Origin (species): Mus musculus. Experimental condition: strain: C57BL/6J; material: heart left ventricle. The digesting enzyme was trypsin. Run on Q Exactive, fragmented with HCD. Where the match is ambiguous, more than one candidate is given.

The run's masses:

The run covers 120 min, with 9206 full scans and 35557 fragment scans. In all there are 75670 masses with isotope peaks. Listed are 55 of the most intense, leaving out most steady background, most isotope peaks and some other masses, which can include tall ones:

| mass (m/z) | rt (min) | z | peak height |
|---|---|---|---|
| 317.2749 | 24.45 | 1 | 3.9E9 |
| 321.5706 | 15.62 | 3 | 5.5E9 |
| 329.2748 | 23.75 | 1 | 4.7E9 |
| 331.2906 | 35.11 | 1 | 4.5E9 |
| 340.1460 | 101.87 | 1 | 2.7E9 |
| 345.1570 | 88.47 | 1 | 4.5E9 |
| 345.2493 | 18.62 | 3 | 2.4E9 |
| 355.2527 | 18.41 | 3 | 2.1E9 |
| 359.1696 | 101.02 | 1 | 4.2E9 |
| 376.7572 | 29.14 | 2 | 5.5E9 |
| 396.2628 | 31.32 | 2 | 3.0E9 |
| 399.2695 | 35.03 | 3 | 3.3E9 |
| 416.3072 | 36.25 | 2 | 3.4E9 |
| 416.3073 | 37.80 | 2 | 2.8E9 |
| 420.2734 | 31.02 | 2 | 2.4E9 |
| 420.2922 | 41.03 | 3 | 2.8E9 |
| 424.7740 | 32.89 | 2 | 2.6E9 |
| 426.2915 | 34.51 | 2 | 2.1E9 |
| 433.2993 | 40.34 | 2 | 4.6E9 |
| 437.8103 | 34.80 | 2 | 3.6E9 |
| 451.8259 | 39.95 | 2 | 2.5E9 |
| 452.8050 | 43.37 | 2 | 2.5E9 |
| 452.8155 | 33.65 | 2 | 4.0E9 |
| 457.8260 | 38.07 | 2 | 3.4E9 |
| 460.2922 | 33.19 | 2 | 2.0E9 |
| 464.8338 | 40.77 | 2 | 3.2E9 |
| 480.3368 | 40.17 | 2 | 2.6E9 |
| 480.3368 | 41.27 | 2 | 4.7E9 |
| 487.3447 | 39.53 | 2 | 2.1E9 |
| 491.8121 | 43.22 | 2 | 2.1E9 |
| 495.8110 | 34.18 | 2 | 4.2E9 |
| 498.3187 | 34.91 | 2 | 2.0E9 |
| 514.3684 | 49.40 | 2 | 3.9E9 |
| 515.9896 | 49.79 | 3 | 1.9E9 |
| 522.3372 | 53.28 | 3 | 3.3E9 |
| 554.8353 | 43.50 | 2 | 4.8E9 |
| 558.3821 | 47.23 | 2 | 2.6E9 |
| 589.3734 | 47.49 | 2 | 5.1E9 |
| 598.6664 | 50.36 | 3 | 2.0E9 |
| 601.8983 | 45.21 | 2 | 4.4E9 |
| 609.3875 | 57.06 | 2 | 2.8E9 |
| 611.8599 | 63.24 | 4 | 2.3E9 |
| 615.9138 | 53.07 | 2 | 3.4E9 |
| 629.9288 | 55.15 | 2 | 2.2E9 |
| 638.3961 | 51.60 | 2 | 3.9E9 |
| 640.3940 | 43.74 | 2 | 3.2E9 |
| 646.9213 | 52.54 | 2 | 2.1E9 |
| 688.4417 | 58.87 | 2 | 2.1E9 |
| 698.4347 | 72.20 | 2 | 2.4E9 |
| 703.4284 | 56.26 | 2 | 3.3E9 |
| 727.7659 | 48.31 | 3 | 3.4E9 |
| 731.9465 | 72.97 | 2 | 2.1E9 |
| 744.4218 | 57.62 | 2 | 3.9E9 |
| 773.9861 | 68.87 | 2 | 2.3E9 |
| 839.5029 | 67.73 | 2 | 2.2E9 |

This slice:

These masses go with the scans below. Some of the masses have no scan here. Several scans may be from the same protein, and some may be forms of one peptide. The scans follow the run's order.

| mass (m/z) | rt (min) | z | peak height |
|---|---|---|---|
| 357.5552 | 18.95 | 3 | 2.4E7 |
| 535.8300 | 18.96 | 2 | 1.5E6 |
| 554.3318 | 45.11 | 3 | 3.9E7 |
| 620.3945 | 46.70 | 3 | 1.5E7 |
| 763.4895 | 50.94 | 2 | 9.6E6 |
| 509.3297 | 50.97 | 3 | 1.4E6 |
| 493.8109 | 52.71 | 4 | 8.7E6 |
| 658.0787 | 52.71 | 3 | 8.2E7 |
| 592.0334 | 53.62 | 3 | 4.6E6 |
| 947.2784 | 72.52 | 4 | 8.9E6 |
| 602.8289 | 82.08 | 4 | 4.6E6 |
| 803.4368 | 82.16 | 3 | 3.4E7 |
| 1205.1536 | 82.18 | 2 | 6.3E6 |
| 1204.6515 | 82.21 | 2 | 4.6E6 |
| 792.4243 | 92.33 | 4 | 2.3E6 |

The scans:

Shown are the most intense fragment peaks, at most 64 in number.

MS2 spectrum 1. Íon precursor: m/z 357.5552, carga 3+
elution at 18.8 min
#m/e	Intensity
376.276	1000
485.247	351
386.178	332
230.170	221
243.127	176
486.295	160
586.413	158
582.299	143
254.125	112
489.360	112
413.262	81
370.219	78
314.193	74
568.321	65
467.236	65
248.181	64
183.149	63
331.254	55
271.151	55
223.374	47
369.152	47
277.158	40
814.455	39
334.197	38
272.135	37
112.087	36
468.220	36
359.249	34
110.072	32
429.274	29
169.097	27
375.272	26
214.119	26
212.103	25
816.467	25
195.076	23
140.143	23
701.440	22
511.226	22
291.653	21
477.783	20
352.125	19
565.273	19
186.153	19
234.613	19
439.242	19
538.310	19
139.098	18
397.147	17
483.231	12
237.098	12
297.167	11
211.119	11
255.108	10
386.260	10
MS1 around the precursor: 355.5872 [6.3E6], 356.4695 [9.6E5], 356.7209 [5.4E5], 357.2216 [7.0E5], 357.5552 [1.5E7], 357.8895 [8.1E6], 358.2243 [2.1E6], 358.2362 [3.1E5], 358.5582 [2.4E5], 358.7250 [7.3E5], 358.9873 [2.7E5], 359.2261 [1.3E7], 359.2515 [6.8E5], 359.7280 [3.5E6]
ID: VNRDPIK[TMT6plex] [almost certain, 99%]
Interpreted peaks:
112.087 → imm. R-17
214.119 → b2
230.170 → intact tag
234.613 → b4-17^2
243.127 → b4^2
271.151 → int(NR)
272.135 → int(RD)
291.653 → b5^2
359.249 → y1-17
370.219 → b3
376.276 → y1
386.178 → int(NRD)
429.274 → y5^2
467.236 → b4-18
468.220 → b4-17
477.783 → y6-17^2
483.231 → int(NRDP)
485.247 → b4
486.295 → y6^2
489.360 → y2
565.273 → b5-17
582.299 → b5
586.413 → y3
701.440 → y4

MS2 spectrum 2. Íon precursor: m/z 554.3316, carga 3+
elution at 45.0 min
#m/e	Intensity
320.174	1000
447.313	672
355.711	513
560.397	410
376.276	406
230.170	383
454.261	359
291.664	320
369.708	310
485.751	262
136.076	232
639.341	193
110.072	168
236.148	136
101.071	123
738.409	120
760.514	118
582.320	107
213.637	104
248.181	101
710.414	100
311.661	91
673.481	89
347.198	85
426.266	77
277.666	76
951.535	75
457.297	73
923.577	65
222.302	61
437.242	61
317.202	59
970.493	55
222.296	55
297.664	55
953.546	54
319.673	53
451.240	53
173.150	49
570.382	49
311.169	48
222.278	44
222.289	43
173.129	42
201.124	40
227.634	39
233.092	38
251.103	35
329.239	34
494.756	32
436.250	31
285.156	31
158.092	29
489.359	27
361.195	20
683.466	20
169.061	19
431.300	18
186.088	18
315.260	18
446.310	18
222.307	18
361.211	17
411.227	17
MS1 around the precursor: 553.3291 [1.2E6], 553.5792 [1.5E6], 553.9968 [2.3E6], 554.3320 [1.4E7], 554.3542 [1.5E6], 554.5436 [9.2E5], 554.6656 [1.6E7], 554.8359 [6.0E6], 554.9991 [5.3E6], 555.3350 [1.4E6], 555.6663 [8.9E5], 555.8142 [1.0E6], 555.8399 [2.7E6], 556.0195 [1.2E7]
ID: [TMT6plex]-SHQGVYSLLAK[TMT6plex] [almost certain, 99%]
Interpreted peaks:
101.071 → imm. Q
110.072 → imm. H
136.076 → imm. Y
158.092 → int(QG-28)
173.129 → int(SL-28)
186.088 → int(QG)
201.124 → int(SL)
227.634 → b2^2
230.170 → intact tag
233.092 → int(YS-18)
251.103 → int(YS)
285.156 → int(QGV)
291.664 → b3^2
311.169 → b4-18^2
311.661 → b4-17^2
317.202 → b1
320.174 → b4^2
361.195 → b5-17^2
369.708 → b5^2
376.276 → y1
426.266 → a2
436.250 → b2-18
447.313 → y2
451.240 → b6^2
454.261 → b2
485.751 → b7-18^2
494.756 → b7^2
560.397 → y3
582.320 → b3
639.341 → b4
673.481 → y4
710.414 → a5
738.409 → b5
760.514 → y5
923.577 → y6
970.493 → b7-18

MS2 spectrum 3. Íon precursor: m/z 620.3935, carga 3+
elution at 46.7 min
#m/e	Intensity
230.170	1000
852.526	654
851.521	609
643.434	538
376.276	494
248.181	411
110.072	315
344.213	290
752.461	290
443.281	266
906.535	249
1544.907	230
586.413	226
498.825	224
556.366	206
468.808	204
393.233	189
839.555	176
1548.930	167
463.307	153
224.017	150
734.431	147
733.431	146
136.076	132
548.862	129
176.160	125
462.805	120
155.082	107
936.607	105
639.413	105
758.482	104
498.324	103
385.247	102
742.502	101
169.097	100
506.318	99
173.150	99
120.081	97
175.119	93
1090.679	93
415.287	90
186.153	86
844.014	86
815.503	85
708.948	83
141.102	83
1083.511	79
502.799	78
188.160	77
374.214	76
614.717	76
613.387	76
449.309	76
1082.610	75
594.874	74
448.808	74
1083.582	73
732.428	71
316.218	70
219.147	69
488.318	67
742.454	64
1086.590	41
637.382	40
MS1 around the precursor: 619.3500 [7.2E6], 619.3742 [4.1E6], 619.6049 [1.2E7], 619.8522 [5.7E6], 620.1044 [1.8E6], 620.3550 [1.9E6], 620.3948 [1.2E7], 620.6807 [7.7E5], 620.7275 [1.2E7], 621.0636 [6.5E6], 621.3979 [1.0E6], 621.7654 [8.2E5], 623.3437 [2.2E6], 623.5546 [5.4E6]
ID: [TMT6plex]-NVLGRPGPPVGPIK[TMT6plex] [almost certain, 99%]
Interpreted peaks:
230.170 → intact tag
316.218 → a1
344.213 → b1
376.276 → y1
385.247 → b5^2
415.287 → a2
443.281 → b2
468.808 → y7^2
556.366 → b3
586.413 → y3
613.387 → b4
614.717 → precursor-17^3
637.382 → b11^2
643.434 → y4
708.948 → y12^2
742.454 → b13^2
742.502 → y5
752.461 → b5-17
758.482 → y13^2
839.555 → y6
906.535 → b7-17
936.607 → y7
1090.679 → y9

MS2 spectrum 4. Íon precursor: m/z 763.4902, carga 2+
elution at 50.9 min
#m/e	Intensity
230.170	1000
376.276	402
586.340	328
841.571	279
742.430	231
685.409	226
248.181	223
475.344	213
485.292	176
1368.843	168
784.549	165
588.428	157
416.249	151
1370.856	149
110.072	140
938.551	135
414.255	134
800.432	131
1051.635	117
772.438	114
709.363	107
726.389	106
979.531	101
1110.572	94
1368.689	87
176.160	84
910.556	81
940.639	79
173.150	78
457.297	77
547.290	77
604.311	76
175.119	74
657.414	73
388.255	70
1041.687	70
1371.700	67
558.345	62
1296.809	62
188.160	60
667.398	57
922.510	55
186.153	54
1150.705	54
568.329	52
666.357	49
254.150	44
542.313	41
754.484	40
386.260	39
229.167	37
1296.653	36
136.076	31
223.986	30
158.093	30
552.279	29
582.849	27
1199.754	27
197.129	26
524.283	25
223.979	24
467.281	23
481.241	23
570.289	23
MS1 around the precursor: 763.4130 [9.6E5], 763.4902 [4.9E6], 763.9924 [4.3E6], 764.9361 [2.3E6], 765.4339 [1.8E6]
ID: [TMT6plex]-PSATVGPVIVK[TMT6plex] [almost certain, 99%]
Interpreted peaks:
197.129 → int(PV)
230.170 → intact tag
254.150 → int(VGP)
376.276 → y1
386.260 → a2
414.255 → b2
457.297 → a3
467.281 → b3-18
475.344 → y2
485.292 → b3
558.345 → a4
568.329 → b4-18
586.340 → b4
588.428 → y3
657.414 → a5
667.398 → b5-18
685.409 → b5
742.430 → b6
754.484 → precursor-18^2
784.549 → y5
841.571 → y6
910.556 → a8
938.551 → b8
940.639 → y7
1041.687 → y8
1051.635 → b9
1150.705 → b10
1199.754 → y10

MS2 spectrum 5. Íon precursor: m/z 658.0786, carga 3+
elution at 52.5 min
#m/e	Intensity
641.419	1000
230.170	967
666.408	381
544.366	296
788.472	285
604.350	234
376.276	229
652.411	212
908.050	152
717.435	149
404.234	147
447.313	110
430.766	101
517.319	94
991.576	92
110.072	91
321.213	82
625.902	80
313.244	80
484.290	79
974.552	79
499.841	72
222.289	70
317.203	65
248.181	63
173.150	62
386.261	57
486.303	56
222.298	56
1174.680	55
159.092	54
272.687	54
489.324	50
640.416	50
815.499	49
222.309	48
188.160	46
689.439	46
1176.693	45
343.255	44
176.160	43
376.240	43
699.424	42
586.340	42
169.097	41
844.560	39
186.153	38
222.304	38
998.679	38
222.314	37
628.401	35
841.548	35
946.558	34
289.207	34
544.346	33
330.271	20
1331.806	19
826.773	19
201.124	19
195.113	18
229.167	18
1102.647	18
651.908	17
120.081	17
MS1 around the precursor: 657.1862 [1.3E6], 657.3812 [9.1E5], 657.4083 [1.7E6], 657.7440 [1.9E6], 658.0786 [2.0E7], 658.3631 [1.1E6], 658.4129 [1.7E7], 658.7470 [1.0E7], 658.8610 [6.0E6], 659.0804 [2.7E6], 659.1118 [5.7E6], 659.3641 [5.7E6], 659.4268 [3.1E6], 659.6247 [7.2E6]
ID: [TMT6plex]-SSISLAWK[TMT6plex]PPAK[TMT6plex] [almost certain, 99%]
Interpreted peaks:
159.092 → imm. W
169.097 → int(PA)
195.113 → int(PP)
201.124 → int(SI)
230.170 → intact tag
272.687 → y3^2
289.207 → a1
317.203 → b1
321.213 → y4^2
376.240 → a2
376.276 → y1
404.234 → b2
447.313 → y2
489.324 → a3
499.841 → y5^2
517.319 → b3
544.346 → int(WK[TMT6plex])
544.366 → y3
586.340 → b4-18
604.350 → b4
628.401 → y7^2
641.419 → y4
666.408 → b8^2
689.439 → a5
699.424 → b5-18
717.435 → b5
788.472 → b6
946.558 → a7
974.552 → b7
998.679 → y5
1331.806 → b8

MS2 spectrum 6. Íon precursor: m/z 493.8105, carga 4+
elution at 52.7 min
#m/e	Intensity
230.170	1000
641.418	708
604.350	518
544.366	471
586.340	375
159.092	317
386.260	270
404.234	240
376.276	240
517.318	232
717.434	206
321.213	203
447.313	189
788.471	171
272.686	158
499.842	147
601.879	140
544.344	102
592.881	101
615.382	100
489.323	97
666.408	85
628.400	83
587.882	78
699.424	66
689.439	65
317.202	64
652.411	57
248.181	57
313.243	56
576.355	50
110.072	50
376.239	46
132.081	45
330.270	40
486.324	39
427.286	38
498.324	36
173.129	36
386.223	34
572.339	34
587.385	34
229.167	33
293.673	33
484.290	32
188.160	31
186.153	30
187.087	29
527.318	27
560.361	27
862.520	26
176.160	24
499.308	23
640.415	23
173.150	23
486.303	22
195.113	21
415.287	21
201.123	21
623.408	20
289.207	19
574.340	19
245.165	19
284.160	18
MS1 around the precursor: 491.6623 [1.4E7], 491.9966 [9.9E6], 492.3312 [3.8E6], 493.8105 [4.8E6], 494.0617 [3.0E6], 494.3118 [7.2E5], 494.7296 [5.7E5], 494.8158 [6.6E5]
The same neutral mass as scan 5, at another charge and at about the same time. Recurring here: that scan's y1, y2, y3, y3^2, y4, y4^2, y5^2 and y7^2.
ID: [TMT6plex]-SSISLAWK[TMT6plex]PPAK[TMT6plex] [almost certain, 99%]
Interpreted peaks:
159.092 → imm. W
173.129 → int(SI-28)
195.113 → int(PP)
201.123 → int(SI)
230.170 → intact tag
272.686 → y3^2
289.207 → a1
317.202 → b1
321.213 → y4^2
376.239 → a2
376.276 → y1
386.223 → b2-18
404.234 → b2
447.313 → y2
489.323 → a3
499.308 → b3-18
499.842 → y5^2
517.318 → b3
544.344 → int(WK[TMT6plex])
544.366 → y3
576.355 → a4
586.340 → b4-18
592.881 → y6^2
604.350 → b4
615.382 → int(AWK[TMT6plex])
623.408 → y4-18
628.400 → y7^2
641.418 → y4
666.408 → b8^2
689.439 → a5
699.424 → b5-18
717.434 → b5
788.471 → b6

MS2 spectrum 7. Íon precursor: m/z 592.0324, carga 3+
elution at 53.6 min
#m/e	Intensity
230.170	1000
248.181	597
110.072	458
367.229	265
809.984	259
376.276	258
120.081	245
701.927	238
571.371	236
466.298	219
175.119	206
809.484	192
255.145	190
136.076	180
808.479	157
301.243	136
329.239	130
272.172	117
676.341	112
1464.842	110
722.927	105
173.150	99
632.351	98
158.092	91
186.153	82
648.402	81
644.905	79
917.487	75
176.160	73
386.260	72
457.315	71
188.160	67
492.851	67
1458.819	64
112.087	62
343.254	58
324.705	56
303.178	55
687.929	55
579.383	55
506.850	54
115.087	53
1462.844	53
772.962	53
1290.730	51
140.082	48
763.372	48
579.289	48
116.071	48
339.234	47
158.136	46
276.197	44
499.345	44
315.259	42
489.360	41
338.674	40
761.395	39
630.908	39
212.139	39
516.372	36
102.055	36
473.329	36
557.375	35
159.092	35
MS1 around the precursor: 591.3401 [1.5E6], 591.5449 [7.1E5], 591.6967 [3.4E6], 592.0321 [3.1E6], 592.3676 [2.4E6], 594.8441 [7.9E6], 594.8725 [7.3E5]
ID: [TMT6plex]-VGLK[TMT6plex]GVEFNVPR with an M+1 precursor [almost certain, 99%]
Interpreted peaks:
102.055 → imm. E
112.087 → imm. R-17
120.081 → imm. F
158.092 → y1-17
175.119 → y1
230.170 → intact tag
255.145 → y2-17
272.172 → y2
301.243 → a1
329.239 → b1
386.260 → b2
457.315 → b5^2
499.345 → b3
506.850 → b6^2
571.371 → b7^2
632.351 → y5
644.905 → b8^2
701.927 → b9^2
722.927 → y11^2
761.395 → y6
917.487 → y8

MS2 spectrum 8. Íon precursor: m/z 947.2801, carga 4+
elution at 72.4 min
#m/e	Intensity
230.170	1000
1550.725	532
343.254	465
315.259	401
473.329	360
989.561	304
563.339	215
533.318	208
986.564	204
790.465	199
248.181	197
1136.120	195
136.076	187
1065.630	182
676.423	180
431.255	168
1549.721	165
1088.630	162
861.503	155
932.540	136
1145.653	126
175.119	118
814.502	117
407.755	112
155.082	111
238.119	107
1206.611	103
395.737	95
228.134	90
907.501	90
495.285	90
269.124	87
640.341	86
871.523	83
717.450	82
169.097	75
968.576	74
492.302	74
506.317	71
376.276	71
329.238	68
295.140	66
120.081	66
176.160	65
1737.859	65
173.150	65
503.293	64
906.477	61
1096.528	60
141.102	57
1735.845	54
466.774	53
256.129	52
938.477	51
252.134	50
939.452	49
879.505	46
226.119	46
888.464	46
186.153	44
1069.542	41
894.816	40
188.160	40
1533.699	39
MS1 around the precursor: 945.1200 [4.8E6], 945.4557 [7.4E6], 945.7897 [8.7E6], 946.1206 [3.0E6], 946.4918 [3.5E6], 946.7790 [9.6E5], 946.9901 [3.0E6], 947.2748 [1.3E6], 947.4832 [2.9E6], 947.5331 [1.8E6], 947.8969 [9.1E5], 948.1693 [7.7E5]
ID: [TMT6plex]-VYAINAAGVGPASLPSDPVTARDPVAPPGPPFPK[TMT6plex] with an M+2 precursor [almost certain, 99%]
Interpreted peaks:
120.081 → imm. F
136.076 → imm. Y
141.102 → int(PA-28)
155.082 → int(GP)
169.097 → int(PA)
226.119 → int(GPA)
228.134 → int(IN)
230.170 → intact tag
238.119 → int(PAS-18)
252.134 → int(PPG)
256.129 → int(PAS)
329.238 → b1
376.276 → y1
407.755 → y5^2
473.329 → y2
492.302 → b2
533.318 → y8^2
563.339 → b3
640.341 → int(PVTARD)
676.423 → b4
717.450 → y4
790.465 → b5
814.502 → y5
861.503 → b6
871.523 → y6
879.505 → y15-18^2
932.540 → b7
968.576 → y7
986.564 → y17^2
989.561 → b8
1065.630 → y8
1088.630 → b9
1136.120 → y20^2
1145.653 → b10

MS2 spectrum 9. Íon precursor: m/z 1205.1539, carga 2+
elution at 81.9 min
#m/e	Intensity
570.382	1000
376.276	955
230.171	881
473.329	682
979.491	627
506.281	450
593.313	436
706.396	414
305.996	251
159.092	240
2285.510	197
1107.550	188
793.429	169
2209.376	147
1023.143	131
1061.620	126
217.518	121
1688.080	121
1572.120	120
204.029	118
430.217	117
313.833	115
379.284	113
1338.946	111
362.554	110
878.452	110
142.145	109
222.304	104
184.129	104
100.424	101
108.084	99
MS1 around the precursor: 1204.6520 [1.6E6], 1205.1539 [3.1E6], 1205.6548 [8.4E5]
ID: [TMT6plex]-FESISADQMTLSWLPPK[TMT6plex] with an M+1 precursor [almost certain, 99%]
Interpreted peaks:
159.092 → imm. W
230.171 → intact tag
376.276 → y1
473.329 → y2
506.281 → b2
570.382 → y3
593.313 → b3
706.396 → b4
793.429 → b5
979.491 → b7
1107.550 → b8

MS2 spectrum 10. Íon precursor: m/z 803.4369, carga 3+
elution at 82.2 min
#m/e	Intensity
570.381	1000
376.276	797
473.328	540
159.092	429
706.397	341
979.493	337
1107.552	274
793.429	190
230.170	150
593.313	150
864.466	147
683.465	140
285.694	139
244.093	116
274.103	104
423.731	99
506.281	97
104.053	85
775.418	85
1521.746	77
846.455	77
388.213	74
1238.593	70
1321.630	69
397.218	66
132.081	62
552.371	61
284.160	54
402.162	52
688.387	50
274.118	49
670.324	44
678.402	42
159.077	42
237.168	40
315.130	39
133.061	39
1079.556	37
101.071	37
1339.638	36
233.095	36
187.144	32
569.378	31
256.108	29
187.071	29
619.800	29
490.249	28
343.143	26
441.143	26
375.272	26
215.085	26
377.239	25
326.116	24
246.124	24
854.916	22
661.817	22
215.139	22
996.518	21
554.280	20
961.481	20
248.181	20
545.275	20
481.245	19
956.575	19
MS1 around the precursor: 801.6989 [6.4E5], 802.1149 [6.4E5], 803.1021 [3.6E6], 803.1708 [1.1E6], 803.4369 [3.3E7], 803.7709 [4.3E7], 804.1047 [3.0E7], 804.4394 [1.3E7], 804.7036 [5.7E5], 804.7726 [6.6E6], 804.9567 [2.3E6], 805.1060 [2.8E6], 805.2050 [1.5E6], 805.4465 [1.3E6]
ID: [TMT6plex]-FESISADQMTLSWLPPK[TMT6plex] [almost certain, 99%]
Interpreted peaks:
101.071 → imm. Q
104.053 → imm. M
159.077 → int(SA)
159.092 → imm. W
187.071 → int(AD)
187.144 → int(TL-28)
215.085 → int(MT-18)
215.139 → int(TL)
230.170 → intact tag
233.095 → int(MT)
237.168 → y2^2
244.093 → int(DQ)
246.124 → int(SW-28)
256.108 → int(SW-18)
274.103 → int(SAD)
274.118 → int(SW)
285.694 → y3^2
315.130 → int(ADQ)
376.276 → y1
377.239 → b1
402.162 → int(SADQ)
473.328 → y2
506.281 → b2
552.371 → y3-18
570.381 → y3
593.313 → b3
678.402 → a4
683.465 → y4
688.387 → b4-18
706.397 → b4
775.418 → b5-18
793.429 → b5
846.455 → b6-18
864.466 → b6
956.575 → y6
961.481 → b7-18
979.493 → b7
1079.556 → a8
1107.552 → b8
1238.593 → b9
1321.630 → b10-18
1339.638 → b10
1521.746 → b12-18

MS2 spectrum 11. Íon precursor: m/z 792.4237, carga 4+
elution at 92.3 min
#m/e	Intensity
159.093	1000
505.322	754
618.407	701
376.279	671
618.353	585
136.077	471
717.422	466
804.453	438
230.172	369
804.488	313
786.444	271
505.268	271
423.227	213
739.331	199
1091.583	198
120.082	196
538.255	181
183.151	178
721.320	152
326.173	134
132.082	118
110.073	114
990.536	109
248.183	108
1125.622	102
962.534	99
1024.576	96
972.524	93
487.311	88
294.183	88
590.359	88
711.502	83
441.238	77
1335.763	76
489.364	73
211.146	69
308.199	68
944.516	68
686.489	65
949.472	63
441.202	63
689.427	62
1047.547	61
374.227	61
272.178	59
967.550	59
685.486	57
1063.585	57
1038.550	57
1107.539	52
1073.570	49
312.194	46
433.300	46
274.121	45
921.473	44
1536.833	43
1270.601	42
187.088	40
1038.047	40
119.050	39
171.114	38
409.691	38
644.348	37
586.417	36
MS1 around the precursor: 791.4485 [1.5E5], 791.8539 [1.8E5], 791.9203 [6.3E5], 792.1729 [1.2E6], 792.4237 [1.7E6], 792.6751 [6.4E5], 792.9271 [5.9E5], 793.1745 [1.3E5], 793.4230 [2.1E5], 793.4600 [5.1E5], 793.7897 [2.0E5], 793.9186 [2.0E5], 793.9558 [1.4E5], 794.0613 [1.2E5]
ID: [TMT6plex]-GSMLVSWTPPLDNGGSPITGYWLEK[TMT6plex] with an M+3 precursor [highly likely, 90%]; alternatively [TMT6plex]-GSMLVSWTPPLDN[Deamidated]GGSPITGYWLEK[TMT6plex] with an M+2 precursor [less likely, 10%]
Interpreted peaks, assuming the first:
136.077 → imm. Y
159.093 → imm. W
183.151 → int(PL-28)
211.146 → int(PL)
230.172 → intact tag
274.121 → int(SW)
294.183 → int(PIT-18)
308.199 → int(PPL)
312.194 → int(PIT)
326.173 → int(PLD)
374.227 → b2
376.279 → y1
423.227 → int(PPLD)
487.311 → y2-18
505.268 → b3
505.322 → y2
590.359 → a4
618.353 → b4
618.407 → y3
689.427 → a5
717.422 → b5
786.444 → b6-18
804.453 → b6
804.488 → y4
962.534 → a7
967.550 → y5
972.524 → b7-18
990.536 → b7
1024.576 → y6
1063.585 → a8
1073.570 → b8-18
1091.583 → b8
1125.622 → y7
1335.763 → y9
1536.833 → y12

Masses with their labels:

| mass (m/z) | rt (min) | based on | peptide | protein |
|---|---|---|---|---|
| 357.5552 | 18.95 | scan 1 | VNRDPIK[TMT6plex] | Ttn |
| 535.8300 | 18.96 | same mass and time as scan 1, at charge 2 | VNRDPIK[TMT6plex] | Ttn |
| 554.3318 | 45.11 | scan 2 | [TMT6plex]-SHQGVYSLLAK[TMT6plex] | Ttn |
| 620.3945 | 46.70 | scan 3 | [TMT6plex]-NVLGRPGPPVGPIK[TMT6plex] | Ttn |
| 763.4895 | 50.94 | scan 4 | [TMT6plex]-PSATVGPVIVK[TMT6plex] | Ttn |
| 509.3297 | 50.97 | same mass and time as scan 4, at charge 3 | [TMT6plex]-PSATVGPVIVK[TMT6plex] | Ttn |
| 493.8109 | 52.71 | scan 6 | [TMT6plex]-SSISLAWK[TMT6plex]PPAK[TMT6plex] | Ttn |
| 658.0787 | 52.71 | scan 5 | [TMT6plex]-SSISLAWK[TMT6plex]PPAK[TMT6plex] | Ttn |
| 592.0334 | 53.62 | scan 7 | [TMT6plex]-VGLK[TMT6plex]GVEFNVPR with an M+1 precursor | Ttn |
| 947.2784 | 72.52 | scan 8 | [TMT6plex]-VYAINAAGVGPASLPSDPVTARDPVAPPGPPFPK[TMT6plex] with an M+2 precursor | Ttn |
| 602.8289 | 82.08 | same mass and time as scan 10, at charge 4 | [TMT6plex]-FESISADQMTLSWLPPK[TMT6plex] | Ttn |
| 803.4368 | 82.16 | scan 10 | [TMT6plex]-FESISADQMTLSWLPPK[TMT6plex] | Ttn |
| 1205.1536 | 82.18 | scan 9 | [TMT6plex]-FESISADQMTLSWLPPK[TMT6plex] with an M+1 precursor | Ttn |
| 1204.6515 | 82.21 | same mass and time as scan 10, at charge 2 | [TMT6plex]-FESISADQMTLSWLPPK[TMT6plex] | Ttn |
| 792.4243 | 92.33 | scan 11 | [TMT6plex]-GSMLVSWTPPLDNGGSPITGYWLEK[TMT6plex] with an M+3 precursor | Ttn |

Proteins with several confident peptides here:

- Scans 1, 2, 3, 4, 5, 6, 7, 8, 9, 10 and 11: 9 peptides of Titin (Ttn, A2ASS6). These scans cover residues 17402-17426, 17445-17456, 17508-17519, 17891-17901, 18001-18031, 18155-18161, 18184-18217 and 18377-18387 of its 35213 residues.